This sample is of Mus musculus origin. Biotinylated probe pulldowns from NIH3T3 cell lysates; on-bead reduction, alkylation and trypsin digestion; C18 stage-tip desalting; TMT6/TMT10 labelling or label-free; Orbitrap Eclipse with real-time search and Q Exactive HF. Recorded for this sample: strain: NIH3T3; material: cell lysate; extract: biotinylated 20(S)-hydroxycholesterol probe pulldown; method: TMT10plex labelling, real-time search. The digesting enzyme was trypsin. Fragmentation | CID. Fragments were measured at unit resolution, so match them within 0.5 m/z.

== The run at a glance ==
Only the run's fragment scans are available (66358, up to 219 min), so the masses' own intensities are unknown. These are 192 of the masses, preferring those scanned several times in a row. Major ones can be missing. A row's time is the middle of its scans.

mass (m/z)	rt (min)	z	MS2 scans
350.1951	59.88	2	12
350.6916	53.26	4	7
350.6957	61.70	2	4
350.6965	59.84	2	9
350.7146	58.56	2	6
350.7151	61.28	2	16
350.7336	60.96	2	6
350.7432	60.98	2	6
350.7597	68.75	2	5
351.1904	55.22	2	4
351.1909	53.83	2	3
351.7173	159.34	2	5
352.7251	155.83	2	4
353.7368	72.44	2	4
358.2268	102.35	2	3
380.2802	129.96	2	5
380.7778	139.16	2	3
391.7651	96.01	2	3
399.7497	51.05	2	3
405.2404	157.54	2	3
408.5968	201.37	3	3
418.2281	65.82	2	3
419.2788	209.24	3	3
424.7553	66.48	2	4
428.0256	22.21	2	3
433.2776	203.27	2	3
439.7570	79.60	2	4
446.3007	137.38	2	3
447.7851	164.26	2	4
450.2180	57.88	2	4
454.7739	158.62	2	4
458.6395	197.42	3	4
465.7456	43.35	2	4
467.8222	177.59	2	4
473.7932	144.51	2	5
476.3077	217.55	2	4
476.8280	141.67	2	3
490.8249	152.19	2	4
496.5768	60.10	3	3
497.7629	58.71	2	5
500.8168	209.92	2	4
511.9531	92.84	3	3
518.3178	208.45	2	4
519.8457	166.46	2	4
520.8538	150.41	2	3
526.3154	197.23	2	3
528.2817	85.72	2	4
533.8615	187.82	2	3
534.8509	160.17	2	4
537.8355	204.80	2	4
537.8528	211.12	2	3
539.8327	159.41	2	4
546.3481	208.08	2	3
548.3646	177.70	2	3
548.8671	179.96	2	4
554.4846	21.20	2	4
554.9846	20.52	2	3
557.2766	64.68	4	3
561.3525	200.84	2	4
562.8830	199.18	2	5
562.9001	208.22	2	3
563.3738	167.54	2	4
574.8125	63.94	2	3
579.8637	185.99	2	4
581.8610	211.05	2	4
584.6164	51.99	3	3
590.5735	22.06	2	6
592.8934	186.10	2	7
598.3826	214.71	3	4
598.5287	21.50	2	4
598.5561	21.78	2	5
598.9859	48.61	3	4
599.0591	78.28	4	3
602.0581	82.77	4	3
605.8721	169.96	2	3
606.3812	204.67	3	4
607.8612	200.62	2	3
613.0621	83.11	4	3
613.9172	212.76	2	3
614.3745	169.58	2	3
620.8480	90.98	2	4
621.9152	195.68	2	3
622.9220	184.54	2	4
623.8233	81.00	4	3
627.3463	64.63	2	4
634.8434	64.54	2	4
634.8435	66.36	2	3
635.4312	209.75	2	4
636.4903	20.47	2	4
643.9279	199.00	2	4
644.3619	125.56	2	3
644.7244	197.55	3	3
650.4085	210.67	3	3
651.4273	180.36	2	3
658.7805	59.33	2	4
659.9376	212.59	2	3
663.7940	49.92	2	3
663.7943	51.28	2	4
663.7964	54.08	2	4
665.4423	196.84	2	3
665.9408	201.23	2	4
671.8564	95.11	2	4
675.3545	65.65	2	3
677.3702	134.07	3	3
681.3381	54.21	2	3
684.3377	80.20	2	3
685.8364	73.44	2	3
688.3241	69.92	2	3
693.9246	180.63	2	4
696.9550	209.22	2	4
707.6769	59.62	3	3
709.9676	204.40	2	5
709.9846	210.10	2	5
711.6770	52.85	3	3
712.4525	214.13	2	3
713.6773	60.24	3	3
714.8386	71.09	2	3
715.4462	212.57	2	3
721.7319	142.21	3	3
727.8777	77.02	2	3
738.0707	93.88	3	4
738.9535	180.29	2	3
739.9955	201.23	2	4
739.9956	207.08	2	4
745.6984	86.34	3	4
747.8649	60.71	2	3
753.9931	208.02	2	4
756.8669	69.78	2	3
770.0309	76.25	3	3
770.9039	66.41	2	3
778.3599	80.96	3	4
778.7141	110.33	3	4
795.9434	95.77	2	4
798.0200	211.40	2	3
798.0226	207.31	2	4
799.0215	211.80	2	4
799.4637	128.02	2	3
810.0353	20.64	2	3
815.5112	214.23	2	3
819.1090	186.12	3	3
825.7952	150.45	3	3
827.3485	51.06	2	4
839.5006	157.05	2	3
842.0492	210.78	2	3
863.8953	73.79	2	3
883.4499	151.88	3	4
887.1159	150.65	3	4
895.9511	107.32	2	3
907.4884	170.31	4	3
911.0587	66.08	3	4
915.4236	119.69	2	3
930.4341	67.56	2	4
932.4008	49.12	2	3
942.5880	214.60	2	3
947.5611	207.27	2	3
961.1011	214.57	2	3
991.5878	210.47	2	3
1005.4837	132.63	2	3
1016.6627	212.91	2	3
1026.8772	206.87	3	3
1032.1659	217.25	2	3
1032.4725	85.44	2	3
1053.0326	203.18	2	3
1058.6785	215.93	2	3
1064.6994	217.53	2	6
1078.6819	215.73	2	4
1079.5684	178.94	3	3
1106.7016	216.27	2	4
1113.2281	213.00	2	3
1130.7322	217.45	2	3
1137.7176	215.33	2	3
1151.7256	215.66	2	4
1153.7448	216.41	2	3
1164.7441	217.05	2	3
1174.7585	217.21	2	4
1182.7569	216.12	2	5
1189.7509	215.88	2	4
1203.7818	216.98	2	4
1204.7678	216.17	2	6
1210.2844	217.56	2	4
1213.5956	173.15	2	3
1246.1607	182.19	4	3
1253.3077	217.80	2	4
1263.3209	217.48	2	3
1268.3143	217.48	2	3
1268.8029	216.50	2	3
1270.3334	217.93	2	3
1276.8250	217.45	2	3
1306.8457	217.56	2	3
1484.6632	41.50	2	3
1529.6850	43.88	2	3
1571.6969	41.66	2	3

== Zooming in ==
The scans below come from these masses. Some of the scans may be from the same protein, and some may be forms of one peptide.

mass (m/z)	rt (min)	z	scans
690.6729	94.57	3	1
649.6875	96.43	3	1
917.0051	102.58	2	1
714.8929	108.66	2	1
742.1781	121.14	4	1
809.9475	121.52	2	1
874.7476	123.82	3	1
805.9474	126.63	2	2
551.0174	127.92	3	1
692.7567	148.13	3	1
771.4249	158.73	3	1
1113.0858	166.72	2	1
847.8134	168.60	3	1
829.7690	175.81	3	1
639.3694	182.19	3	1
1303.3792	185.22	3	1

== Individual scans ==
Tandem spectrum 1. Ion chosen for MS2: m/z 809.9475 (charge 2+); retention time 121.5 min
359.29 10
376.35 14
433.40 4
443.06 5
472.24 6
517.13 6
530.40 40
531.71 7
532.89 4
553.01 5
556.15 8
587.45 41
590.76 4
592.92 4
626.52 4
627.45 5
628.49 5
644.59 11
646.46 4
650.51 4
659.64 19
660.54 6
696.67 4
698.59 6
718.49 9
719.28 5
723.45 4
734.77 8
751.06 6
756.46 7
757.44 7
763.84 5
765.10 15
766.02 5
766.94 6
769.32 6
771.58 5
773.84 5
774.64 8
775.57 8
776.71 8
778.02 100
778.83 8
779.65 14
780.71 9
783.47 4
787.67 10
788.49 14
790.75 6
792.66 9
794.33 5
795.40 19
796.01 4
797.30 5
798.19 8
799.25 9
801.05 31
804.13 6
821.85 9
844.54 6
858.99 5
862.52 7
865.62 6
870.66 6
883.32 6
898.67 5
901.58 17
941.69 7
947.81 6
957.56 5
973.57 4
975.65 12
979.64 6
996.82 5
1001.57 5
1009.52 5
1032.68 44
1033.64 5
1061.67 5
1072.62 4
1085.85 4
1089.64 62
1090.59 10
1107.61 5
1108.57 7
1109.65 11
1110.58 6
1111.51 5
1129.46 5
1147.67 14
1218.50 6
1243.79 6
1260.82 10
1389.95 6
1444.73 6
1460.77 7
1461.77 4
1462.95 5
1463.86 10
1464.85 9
Fragment assignments:
ion	m/z
y1	376.35
y2	433.40
y3	530.40
y4	644.59
y7	901.58
y8	1032.68
y9	1147.67
y10	1260.82
b1	359.29
b3	587.45
b4	718.49
b5	775.57
b6	862.52
b7	975.65
b8	1089.64
y4-H2O	626.52
y4-NH3	627.45
b5-H2O	757.44
b7-H2O	957.56
b8-NH3	1072.62
a8	1061.67
parent-H2O++	801.05
y8 iso1	1033.64
b8 iso1	1090.59
First choice: [TMT6plex]-EIDMGSLNPGK[TMT6plex], probability 0.99

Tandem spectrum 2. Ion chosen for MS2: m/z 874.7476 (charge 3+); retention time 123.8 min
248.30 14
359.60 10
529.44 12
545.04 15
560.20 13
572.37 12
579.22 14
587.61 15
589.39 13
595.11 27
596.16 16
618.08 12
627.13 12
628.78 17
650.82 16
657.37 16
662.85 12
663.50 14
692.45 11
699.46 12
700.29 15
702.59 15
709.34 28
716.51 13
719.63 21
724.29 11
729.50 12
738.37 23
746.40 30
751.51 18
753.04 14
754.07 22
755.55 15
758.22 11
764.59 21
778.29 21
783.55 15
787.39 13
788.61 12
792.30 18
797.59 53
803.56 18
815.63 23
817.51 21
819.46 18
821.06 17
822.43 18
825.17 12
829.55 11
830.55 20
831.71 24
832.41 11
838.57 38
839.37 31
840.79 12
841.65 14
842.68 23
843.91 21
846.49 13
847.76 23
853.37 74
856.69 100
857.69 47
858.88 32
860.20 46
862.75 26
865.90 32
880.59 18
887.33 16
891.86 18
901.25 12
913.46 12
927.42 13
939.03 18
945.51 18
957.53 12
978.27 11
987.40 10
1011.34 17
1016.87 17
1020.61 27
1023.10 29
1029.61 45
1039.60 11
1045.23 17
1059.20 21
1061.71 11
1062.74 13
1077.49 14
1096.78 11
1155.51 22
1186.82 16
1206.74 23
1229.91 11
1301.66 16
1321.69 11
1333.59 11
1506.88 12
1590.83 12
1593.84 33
Fragment assignments:
ion	m/z
y6	746.40
y9	1029.61
y11++	587.61
y12	1301.66
b3	572.37
b7	1020.61
b9	1206.74
b10	1321.69
b12	1506.88
b12++	754.07
b13	1593.84
b13++	797.59
b16++	939.03
b18++	1096.78
b17-H2O++	1023.10
a6	829.55
First choice: [TMT6plex]-DNLVDAYSVDQGSPGEWEAQGR, probability 0.99

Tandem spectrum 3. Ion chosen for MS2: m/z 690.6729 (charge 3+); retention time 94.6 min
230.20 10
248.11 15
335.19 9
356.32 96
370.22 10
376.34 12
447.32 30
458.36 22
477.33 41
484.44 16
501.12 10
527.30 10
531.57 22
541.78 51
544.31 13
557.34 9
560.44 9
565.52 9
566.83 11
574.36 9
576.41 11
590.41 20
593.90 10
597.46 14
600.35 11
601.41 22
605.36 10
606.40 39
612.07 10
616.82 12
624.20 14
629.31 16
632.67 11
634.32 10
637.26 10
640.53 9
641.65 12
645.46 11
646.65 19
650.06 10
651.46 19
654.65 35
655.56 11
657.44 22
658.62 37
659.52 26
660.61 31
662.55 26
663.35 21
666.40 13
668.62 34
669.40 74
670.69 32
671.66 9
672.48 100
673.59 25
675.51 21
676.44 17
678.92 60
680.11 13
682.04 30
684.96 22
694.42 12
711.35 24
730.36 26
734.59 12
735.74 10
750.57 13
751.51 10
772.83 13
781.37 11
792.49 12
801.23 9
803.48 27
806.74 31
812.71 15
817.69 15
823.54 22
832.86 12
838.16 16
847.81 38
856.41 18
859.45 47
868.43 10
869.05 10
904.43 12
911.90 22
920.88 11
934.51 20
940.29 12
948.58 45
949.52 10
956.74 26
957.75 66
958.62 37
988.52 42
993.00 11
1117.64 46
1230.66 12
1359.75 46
Fragment assignments:
ion	m/z
y3	458.36
y5	711.35
y5++	356.32
y7++	477.33
y8++	541.78
y9++	606.40
y10++	670.69
y13++	792.49
y14++	856.41
b3	544.31
b4	601.41
b5	730.36
b6	859.45
b7	988.52
b8	1117.64
b9	1230.66
b10	1359.75
b12++	806.74
b14++	948.58
y6-NH3	823.54
y4-NH3 or y9-H2O++	597.46
parent-H2O+++	684.96
First choice: [TMT6plex]-EQGGEEEELEPRPWR, probability 0.99

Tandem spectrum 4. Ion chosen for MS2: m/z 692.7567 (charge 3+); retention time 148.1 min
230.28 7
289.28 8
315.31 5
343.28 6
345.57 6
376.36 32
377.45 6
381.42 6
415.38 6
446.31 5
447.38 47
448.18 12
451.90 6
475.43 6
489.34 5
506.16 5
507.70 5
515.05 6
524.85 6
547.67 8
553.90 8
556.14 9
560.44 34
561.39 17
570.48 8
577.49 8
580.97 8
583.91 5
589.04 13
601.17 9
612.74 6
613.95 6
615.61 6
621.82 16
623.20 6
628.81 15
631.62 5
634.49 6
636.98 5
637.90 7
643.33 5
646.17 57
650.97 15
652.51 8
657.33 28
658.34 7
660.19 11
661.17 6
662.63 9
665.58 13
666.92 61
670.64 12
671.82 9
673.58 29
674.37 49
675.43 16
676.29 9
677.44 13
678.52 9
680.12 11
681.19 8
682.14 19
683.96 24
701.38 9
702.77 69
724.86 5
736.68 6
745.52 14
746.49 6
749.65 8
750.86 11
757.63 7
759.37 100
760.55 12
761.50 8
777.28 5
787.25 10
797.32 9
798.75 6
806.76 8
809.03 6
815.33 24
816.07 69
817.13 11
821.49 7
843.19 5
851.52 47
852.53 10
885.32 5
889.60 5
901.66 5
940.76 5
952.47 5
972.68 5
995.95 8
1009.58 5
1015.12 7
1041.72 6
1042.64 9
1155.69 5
Fragment assignments:
ion	m/z
y1	376.36
y2	447.38
y3	560.44
y4	673.58
y7++	515.05
y12++	750.86
b1	343.28
b3	577.49
b3++	289.28
b8++	524.85
b9++	589.04
b10++	646.17
b11++	702.77
b12++	759.37
a1	315.31
y1 iso1	377.45
y2 iso1	448.18
y3 iso1	561.39
First choice: [TMT6plex]-LPHLAGTEQNLLLAK[TMT6plex], probability 0.99

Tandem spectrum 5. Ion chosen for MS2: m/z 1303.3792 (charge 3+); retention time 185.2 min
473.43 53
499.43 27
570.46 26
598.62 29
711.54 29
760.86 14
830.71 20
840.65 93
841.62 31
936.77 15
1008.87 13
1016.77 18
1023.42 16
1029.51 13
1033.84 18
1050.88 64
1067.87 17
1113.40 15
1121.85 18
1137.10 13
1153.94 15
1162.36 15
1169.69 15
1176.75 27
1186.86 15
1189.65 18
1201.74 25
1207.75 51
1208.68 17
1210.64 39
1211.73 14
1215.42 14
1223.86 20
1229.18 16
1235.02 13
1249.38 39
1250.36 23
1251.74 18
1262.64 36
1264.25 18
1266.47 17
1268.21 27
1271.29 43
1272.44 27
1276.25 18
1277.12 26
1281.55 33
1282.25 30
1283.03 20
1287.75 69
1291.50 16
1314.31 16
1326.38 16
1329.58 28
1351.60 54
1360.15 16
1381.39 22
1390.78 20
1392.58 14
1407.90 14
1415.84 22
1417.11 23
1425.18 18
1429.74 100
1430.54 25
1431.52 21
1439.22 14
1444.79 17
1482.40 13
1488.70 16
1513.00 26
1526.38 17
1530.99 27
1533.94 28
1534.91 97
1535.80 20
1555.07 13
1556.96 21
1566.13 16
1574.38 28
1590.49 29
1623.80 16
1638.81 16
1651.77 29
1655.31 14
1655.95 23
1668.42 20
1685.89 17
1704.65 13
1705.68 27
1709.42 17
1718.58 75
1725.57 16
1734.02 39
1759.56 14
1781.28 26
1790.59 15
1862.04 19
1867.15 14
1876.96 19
Fragment assignments:
ion	m/z
y2	473.43
y6	830.71
y9	1207.75
y12	1556.96
y13	1685.89
y17++	1210.64
y18++	1268.21
y20++	1381.39
y21++	1429.74
y23++	1534.91
y25++	1655.95
y26++	1705.68
y27++	1734.02
y28++	1790.59
b3	499.43
b4	598.62
b5	711.54
b6	840.65
b8	1050.88
b17++	1176.75
b20++	1351.60
b21++	1415.84
b27++	1718.58
b23-H2O++	1530.99
a4	570.46
b6 iso1	841.62
y9 iso1	1208.68
First choice: [TMT6plex]-VIGVLEPLPPEDYTK[TMT6plex]LEFSDETFGSNVPK[TMT6plex], probability 0.99

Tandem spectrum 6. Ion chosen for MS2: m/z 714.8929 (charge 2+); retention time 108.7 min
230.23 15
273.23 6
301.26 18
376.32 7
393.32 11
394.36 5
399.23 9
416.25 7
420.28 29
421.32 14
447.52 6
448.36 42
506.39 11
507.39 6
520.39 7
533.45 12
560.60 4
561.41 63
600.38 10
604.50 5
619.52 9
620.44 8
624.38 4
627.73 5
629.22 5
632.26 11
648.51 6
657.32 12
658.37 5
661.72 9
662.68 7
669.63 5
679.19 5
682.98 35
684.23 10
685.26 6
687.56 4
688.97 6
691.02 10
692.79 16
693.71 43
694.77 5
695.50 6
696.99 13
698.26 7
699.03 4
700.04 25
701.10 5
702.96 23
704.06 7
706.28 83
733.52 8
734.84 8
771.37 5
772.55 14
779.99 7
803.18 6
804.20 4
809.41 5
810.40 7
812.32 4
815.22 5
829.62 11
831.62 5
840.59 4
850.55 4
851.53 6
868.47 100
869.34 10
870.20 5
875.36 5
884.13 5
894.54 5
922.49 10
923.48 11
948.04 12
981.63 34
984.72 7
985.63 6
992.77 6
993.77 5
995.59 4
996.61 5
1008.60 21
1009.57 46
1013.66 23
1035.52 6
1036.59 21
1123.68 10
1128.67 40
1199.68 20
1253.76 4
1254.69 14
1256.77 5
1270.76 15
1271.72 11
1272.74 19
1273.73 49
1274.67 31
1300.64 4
Fragment assignments:
ion	m/z
y4	416.25
y6	600.38
y7	657.32
y8	771.37
y9	868.47
y10	981.63
y11	1128.67
b1	301.26
b2	448.36
b3	561.41
b5	772.55
b6	829.62
b8	1013.66
b11	1254.69
y4-NH3	399.23
y9-H2O	850.55
y9-NH3	851.53
b8-H2O	995.59
b8-NH3	996.61
a1	273.23
a2	420.28
a3	533.45
parent-H2O++	706.28
y9 iso1	869.34
First choice: [TMT6plex]-AFLPNGPSPGSR, probability 0.99

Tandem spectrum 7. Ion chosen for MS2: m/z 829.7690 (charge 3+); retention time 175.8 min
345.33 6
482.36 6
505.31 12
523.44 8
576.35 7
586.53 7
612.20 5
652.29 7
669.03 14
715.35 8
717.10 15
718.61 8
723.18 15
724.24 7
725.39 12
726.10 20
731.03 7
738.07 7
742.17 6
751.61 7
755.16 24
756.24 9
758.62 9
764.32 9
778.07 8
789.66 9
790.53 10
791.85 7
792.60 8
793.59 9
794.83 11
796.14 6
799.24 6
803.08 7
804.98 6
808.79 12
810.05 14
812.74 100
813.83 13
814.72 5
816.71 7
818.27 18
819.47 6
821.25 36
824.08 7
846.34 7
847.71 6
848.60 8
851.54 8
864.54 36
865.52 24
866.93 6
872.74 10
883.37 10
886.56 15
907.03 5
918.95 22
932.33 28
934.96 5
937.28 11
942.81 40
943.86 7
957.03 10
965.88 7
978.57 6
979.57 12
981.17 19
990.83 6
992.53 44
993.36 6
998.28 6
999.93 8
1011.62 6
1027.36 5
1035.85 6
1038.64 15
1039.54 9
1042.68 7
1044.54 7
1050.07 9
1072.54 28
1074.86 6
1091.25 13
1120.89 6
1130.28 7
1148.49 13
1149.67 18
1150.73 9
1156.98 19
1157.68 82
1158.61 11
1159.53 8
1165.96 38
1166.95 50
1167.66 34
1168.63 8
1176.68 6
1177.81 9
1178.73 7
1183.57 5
Fragment assignments:
ion	m/z
y4	505.31
y7	864.54
y8	979.57
y9++	669.03
y10++	725.39
y12++	883.37
y13++	918.95
y16++	1072.54
b1	345.33
b4	652.29
b5	723.18
b9++	755.16
b10++	812.74
b12++	942.81
b13++	992.53
b16++	1156.98
b5 iso1	724.24
y7 iso1	865.52
First choice: [TMT6plex]-DGSYAWEIK[TMT6plex]DFLVSQDR, probability 0.99

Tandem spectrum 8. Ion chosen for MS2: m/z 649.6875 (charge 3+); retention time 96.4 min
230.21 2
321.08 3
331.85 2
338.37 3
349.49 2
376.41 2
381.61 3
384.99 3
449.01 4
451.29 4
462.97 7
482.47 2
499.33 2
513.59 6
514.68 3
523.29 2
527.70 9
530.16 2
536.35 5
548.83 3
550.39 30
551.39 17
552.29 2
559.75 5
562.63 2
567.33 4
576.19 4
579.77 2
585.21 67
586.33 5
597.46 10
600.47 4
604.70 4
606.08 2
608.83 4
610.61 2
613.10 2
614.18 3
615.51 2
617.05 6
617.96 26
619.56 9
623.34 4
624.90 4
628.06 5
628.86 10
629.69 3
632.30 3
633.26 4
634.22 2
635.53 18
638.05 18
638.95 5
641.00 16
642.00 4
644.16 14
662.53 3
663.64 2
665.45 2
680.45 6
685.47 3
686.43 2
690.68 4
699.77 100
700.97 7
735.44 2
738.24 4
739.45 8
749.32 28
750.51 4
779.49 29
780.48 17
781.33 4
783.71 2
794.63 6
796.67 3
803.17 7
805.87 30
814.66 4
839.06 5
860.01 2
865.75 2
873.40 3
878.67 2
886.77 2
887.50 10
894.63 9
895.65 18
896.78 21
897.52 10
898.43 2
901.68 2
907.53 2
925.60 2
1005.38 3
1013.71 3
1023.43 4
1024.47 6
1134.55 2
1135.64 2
Fragment assignments:
ion	m/z
y2	338.37
y3	451.29
y4	550.39
y5	665.45
y7	779.49
y8	894.63
b2	499.33
b7++	527.70
b8++	585.21
b11++	699.77
b12++	749.32
b13++	805.87
parent-H2O+++	644.16
y7 iso1	780.48
First choice: [TMT6plex]-IRPTVQEDGGDVIYR, probability 0.99

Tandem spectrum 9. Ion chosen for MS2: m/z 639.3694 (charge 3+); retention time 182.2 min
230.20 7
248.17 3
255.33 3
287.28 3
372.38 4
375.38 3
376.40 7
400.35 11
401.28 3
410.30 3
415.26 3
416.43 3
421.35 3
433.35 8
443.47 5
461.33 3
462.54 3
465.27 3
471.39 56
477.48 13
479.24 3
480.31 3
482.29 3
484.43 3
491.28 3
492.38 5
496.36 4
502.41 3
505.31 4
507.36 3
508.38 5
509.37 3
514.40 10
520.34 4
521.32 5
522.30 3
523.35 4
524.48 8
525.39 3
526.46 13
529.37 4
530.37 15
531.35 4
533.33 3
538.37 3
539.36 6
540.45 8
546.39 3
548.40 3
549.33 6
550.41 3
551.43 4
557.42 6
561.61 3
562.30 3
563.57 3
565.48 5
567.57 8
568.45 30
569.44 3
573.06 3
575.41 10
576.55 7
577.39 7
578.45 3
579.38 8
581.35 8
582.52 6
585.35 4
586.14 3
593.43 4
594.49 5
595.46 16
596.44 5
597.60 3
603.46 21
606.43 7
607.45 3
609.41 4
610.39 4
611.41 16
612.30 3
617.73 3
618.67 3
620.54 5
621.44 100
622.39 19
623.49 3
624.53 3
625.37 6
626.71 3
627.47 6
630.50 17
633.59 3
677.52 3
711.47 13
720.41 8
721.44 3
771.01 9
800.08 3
Fragment assignments:
ion	m/z
y2	477.48
y8++	575.41
b12++	771.01
b9-H2O++	611.41
b11-H2O++	711.47
First choice: [TMT6plex]-SVFFGPDFITVTK[TMT6plex], probability 0.70; else another sequence or form, probability 0.30

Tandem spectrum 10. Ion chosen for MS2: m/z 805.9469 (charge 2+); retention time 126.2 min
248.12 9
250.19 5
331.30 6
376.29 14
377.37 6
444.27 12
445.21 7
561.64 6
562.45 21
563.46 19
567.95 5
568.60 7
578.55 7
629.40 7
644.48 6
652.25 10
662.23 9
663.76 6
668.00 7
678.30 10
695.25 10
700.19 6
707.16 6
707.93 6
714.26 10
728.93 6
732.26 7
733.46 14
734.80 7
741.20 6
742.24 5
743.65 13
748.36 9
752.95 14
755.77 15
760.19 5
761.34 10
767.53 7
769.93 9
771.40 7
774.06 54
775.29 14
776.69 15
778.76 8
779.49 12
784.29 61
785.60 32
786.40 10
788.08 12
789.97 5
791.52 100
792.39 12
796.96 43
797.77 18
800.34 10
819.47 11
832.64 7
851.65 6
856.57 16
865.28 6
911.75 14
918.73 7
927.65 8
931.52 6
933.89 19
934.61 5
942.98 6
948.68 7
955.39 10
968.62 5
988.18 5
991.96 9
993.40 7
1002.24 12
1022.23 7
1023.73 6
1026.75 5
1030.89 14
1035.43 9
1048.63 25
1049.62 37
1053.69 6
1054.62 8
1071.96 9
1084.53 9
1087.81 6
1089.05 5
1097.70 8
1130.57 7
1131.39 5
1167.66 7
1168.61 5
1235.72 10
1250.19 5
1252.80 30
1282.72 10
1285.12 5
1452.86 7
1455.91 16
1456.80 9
Fragment assignments:
ion	m/z
y1	376.29
y2	562.45
y7	1053.69
b2	444.27
b4	644.48
b6	832.64
b8	1048.63
y6-H2O	948.68
First choice: [TMT6plex]-VDLSTSTDWK[TMT6plex] selected as M+1, probability 0.80; else [TMT6plex]-GSTSTRNSSQK[TMT6plex], probability 0.10; else another sequence or form, probability 0.10
More than one peptide fits the precursor and some of the fragments.

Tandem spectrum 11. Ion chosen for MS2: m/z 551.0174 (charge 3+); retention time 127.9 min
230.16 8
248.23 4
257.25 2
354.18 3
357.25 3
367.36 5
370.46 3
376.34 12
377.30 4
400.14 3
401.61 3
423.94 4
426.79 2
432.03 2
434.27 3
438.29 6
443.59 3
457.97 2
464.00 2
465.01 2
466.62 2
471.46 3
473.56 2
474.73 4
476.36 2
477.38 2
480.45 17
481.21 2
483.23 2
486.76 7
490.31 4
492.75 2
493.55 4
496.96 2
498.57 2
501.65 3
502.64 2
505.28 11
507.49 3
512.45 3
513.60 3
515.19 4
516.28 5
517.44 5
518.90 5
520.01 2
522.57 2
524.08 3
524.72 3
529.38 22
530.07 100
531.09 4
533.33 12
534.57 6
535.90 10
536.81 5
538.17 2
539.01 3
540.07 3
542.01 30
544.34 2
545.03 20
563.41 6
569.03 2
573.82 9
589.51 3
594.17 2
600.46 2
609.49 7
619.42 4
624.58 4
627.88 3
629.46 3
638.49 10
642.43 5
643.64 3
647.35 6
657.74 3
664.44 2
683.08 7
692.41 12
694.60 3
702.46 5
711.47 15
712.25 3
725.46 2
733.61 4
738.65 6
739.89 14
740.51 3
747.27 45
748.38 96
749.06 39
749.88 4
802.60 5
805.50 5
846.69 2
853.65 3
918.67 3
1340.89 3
Fragment assignments:
ion	m/z
y1	376.34
y2	733.61
y3	846.69
y4++	480.45
y5++	545.03
y6++	609.49
b2	434.27
b3	563.41
b4	692.41
b5	805.50
b6	918.67
b7++	638.49
y5-H2O++	535.90
y1 iso1	377.30
First choice: [TMT6plex]-GFEEIIK[TMT6plex]K[TMT6plex], probability 0.90

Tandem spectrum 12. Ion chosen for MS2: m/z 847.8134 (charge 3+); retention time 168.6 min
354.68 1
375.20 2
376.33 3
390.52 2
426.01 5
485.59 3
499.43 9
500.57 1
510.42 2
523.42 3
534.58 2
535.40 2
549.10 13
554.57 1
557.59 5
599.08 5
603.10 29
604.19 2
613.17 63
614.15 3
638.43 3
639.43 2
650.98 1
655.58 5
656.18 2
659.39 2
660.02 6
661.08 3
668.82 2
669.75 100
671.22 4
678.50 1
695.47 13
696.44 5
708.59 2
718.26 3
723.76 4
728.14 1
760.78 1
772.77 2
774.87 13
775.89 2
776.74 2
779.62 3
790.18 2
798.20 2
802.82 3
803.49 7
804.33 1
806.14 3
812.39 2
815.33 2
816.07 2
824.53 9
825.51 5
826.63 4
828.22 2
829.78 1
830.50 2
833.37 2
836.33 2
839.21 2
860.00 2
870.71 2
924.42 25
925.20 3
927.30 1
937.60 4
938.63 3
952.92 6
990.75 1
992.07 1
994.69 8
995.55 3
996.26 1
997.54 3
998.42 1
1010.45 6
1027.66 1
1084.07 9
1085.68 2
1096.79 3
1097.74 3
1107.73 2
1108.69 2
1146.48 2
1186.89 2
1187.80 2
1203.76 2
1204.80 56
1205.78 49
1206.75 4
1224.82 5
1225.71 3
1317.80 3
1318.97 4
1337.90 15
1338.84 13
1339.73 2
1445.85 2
Fragment assignments:
ion	m/z
y1	376.33
y2	523.42
y3	638.43
y4	695.47
y5	824.53
y6	937.60
y7	994.69
y9	1204.80
y9++	603.10
y10	1317.80
y11++	723.76
b5	779.62
b5++	390.52
b6++	426.01
b7	997.54
b7++	499.43
b8	1096.79
b8++	549.10
b9	1224.82
b9++	613.17
b10	1337.90
b10++	669.75
b11++	718.26
b12++	774.87
b15++	924.42
b18++	1084.07
y4 iso1	696.44
y5 iso1	825.51
y7 iso1	995.55
b7 iso1	998.42
y9 iso1	1205.78
b9 iso1	1225.71
b10 iso1	1338.84
First choice: [TMT6plex]-LNHNAAFVQIPIGLEGDFK[TMT6plex], probability 0.99

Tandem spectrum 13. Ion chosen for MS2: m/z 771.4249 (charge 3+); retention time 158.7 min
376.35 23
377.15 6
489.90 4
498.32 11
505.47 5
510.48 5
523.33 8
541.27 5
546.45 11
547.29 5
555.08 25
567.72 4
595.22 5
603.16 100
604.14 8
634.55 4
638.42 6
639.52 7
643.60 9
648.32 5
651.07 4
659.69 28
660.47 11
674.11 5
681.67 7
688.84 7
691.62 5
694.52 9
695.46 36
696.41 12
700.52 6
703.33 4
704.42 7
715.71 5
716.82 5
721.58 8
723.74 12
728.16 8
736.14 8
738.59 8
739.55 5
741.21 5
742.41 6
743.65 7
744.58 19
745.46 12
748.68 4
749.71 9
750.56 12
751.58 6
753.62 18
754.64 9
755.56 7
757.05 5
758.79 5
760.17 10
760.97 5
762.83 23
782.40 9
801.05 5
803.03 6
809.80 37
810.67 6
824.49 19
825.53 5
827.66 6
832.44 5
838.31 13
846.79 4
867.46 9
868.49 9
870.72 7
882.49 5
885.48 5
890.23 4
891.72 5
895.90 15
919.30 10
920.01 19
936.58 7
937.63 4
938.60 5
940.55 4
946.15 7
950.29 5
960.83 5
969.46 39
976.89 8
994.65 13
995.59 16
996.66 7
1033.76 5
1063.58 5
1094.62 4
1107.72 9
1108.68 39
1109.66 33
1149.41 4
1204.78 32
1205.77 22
Against scan 12, this peptide measures about 229.17 Da lighter. The peaks in common include that scan's y2, y3, y4, y5, y7, y9, y9++ and y11++. Shifted by that mass, divided by the ion's charge: that scan's b8 to 867.46, b9 to 995.59, b9++ to 498.32, b10 to 1108.68, b10++ to 555.08.
Fragment assignments:
ion	m/z
y1	376.35
y2	523.33
y3	638.42
y4	695.46
y5	824.49
y7	994.65
y8	1107.72
y9	1204.78
y9++	603.16
y10++	659.69
y11++	723.74
b8	867.46
b9	995.59
b9++	498.32
b10	1108.68
b10++	555.08
b15++	809.80
b16++	838.31
b17++	895.90
b18++	969.46
b14-H2O++	736.14
y1 iso1	377.15
y4 iso1	696.41
y5 iso1	825.53
b9 iso1	996.66
b10 iso1	1109.66
First choice: LNHNAAFVQIPIGLEGDFK[TMT6plex], probability 0.99

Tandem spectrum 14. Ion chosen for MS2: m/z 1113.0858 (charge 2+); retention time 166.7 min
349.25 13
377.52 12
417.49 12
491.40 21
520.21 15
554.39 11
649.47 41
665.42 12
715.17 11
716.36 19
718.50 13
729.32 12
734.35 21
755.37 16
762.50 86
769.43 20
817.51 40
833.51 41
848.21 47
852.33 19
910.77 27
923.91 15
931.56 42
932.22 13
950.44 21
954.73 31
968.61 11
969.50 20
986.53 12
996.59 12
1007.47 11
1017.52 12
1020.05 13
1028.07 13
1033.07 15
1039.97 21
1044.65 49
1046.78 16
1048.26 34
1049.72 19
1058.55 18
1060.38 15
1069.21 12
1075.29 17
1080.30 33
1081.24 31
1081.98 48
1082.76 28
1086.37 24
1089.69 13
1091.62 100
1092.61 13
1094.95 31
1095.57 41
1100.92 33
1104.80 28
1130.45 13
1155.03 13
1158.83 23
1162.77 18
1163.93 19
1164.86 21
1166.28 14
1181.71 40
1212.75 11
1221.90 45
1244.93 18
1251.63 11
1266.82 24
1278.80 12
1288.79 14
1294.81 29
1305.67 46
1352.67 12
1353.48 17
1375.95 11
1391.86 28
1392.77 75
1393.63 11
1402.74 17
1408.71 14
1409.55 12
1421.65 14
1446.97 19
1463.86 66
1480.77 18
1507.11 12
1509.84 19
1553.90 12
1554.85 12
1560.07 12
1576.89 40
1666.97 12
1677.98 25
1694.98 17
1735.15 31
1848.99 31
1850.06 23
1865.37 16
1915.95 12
Fragment assignments:
ion	m/z
y6	716.36
y7	817.51
y8	931.56
y9	1044.65
y11	1305.67
y12	1392.77
y13	1463.86
y14	1576.89
y15	1677.98
y16	1735.15
y17	1848.99
b2	491.40
b4	649.47
b5	762.50
b6	833.51
b9	1181.71
b10	1294.81
b11	1408.71
b12	1509.84
b14	1694.98
b8-H2O	1049.72
b11-NH3	1391.86
a1	349.25
a10	1266.82
a14	1666.97
y12 iso1	1393.63
b11 iso1	1409.55
y17 iso1	1850.06
First choice: [TMT6plex]-FNGTIASFNINTNAWVAR, probability 0.99

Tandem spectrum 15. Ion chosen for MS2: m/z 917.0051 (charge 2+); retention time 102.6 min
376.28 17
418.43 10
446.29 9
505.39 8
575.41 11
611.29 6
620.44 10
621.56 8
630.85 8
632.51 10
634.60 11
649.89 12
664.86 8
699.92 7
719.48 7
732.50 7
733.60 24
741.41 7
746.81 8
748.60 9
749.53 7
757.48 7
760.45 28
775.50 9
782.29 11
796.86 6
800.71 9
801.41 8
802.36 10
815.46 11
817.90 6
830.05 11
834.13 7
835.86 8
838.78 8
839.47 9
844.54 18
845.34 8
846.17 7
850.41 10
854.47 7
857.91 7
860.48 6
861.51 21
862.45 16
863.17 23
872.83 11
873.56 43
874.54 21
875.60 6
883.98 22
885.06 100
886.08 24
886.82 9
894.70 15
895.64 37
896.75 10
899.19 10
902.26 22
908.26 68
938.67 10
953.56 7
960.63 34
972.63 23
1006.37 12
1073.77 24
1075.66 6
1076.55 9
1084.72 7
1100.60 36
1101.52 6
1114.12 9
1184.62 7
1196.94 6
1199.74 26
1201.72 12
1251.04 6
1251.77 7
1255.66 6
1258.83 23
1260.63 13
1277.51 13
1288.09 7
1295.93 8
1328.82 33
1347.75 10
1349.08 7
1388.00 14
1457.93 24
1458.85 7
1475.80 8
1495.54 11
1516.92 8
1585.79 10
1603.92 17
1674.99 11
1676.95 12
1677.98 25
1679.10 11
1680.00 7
Fragment assignments:
ion	m/z
y1	376.28
y2	505.39
y3	634.60
y4	733.60
y5	861.51
y6	960.63
y7	1073.77
y8	1201.72
y9	1258.83
y10	1388.00
y11	1516.92
b2	446.29
b3	575.41
b4	632.51
b5	760.45
b6	873.56
b7	972.63
b8	1100.60
b9	1199.74
b10	1328.82
b11	1457.93
y5-NH3	844.54
a2	418.43
a5	732.50
parent-H2O++	908.26
b6 iso1	874.54
b8 iso1	1101.52
b11 iso1	1458.85
First choice: [TMT6plex]-SEEGQLVQVEEK[TMT6plex], probability 0.99

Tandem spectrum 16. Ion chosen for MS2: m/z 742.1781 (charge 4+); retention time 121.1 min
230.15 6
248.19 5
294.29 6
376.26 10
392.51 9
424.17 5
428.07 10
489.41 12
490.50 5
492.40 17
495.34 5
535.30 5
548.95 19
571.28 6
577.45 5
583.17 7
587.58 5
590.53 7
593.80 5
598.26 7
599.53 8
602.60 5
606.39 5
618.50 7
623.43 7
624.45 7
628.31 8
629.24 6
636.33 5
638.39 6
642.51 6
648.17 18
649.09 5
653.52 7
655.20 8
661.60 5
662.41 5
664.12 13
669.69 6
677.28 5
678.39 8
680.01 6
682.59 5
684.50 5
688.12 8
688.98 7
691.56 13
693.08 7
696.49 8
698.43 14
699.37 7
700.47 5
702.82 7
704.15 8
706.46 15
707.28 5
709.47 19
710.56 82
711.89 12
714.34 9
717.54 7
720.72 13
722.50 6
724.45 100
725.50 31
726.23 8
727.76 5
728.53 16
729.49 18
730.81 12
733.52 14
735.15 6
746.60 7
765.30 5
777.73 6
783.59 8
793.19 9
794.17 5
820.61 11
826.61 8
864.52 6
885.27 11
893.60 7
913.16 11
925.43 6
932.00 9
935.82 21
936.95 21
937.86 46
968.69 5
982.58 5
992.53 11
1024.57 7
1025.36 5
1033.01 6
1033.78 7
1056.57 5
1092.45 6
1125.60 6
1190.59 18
Fragment assignments:
ion	m/z
y1	376.26
y2	489.41
y3	618.50
y4	746.60
y6	1024.57
y7++	691.56
y9++	820.61
y10++	885.27
y11++	935.82
y12++	992.53
y13++	1056.57
y16++	1190.59
b2	684.50
b3	783.59
b3++	392.51
b4++	428.07
b5++	492.40
b6++	548.95
b7++	599.53
b8++	664.12
b10++	793.19
b11+++	648.17
y4-NH3	729.49
a4 or b15+++	826.61
y2 iso1	490.50
First choice: [TMT6plex]-K[TMT6plex]PVAELTEEEK[TMT6plex]YDQELK[TMT6plex], probability 0.99

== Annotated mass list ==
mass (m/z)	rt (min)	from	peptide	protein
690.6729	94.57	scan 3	[TMT6plex]-EQGGEEEELEPRPWR	Ptcd1
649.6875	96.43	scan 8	[TMT6plex]-IRPTVQEDGGDVIYR	Nfu1
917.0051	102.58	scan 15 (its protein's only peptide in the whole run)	[TMT6plex]-SEEGQLVQVEEK[TMT6plex]	Abcc5 (rests on one peptide)
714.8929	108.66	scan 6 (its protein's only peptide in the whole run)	[TMT6plex]-AFLPNGPSPGSR	Plbd2 (rests on one peptide)
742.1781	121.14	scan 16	[TMT6plex]-K[TMT6plex]PVAELTEEEK[TMT6plex]YDQELK[TMT6plex]	Mrps7
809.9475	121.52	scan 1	[TMT6plex]-EIDMGSLNPGK[TMT6plex]	Hk2
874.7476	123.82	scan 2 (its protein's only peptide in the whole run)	[TMT6plex]-DNLVDAYSVDQGSPGEWEAQGR	Qsox2 (rests on one peptide)
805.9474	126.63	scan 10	[TMT6plex]-VDLSTSTDWK[TMT6plex] selected as M+1 (uncertain)	-
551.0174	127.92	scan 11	[TMT6plex]-GFEEIIK[TMT6plex]K[TMT6plex]	Tomm70
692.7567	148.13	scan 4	[TMT6plex]-LPHLAGTEQNLLLAK[TMT6plex]	Naalad2
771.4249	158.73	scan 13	LNHNAAFVQIPIGLEGDFK[TMT6plex]	Gfm1
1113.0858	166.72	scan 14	[TMT6plex]-FNGTIASFNINTNAWVAR	Lpcat3
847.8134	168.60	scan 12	[TMT6plex]-LNHNAAFVQIPIGLEGDFK[TMT6plex]	Gfm1
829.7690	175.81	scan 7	[TMT6plex]-DGSYAWEIK[TMT6plex]DFLVSQDR	Mesd
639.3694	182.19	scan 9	[TMT6plex]-SVFFGPDFITVTK[TMT6plex] (uncertain)	Nfu1, if the peptide is right
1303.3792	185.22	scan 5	[TMT6plex]-VIGVLEPLPPEDYTK[TMT6plex]LEFSDETFGSNVPK[TMT6plex]	Gfm1

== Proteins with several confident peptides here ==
- Scans 5, 12 and 13: 2 peptides of Elongation factor G, mitochondrial (Gfm1, Q8K0D5). These scans cover residues 195-213 and 552-580 of its 751 residues.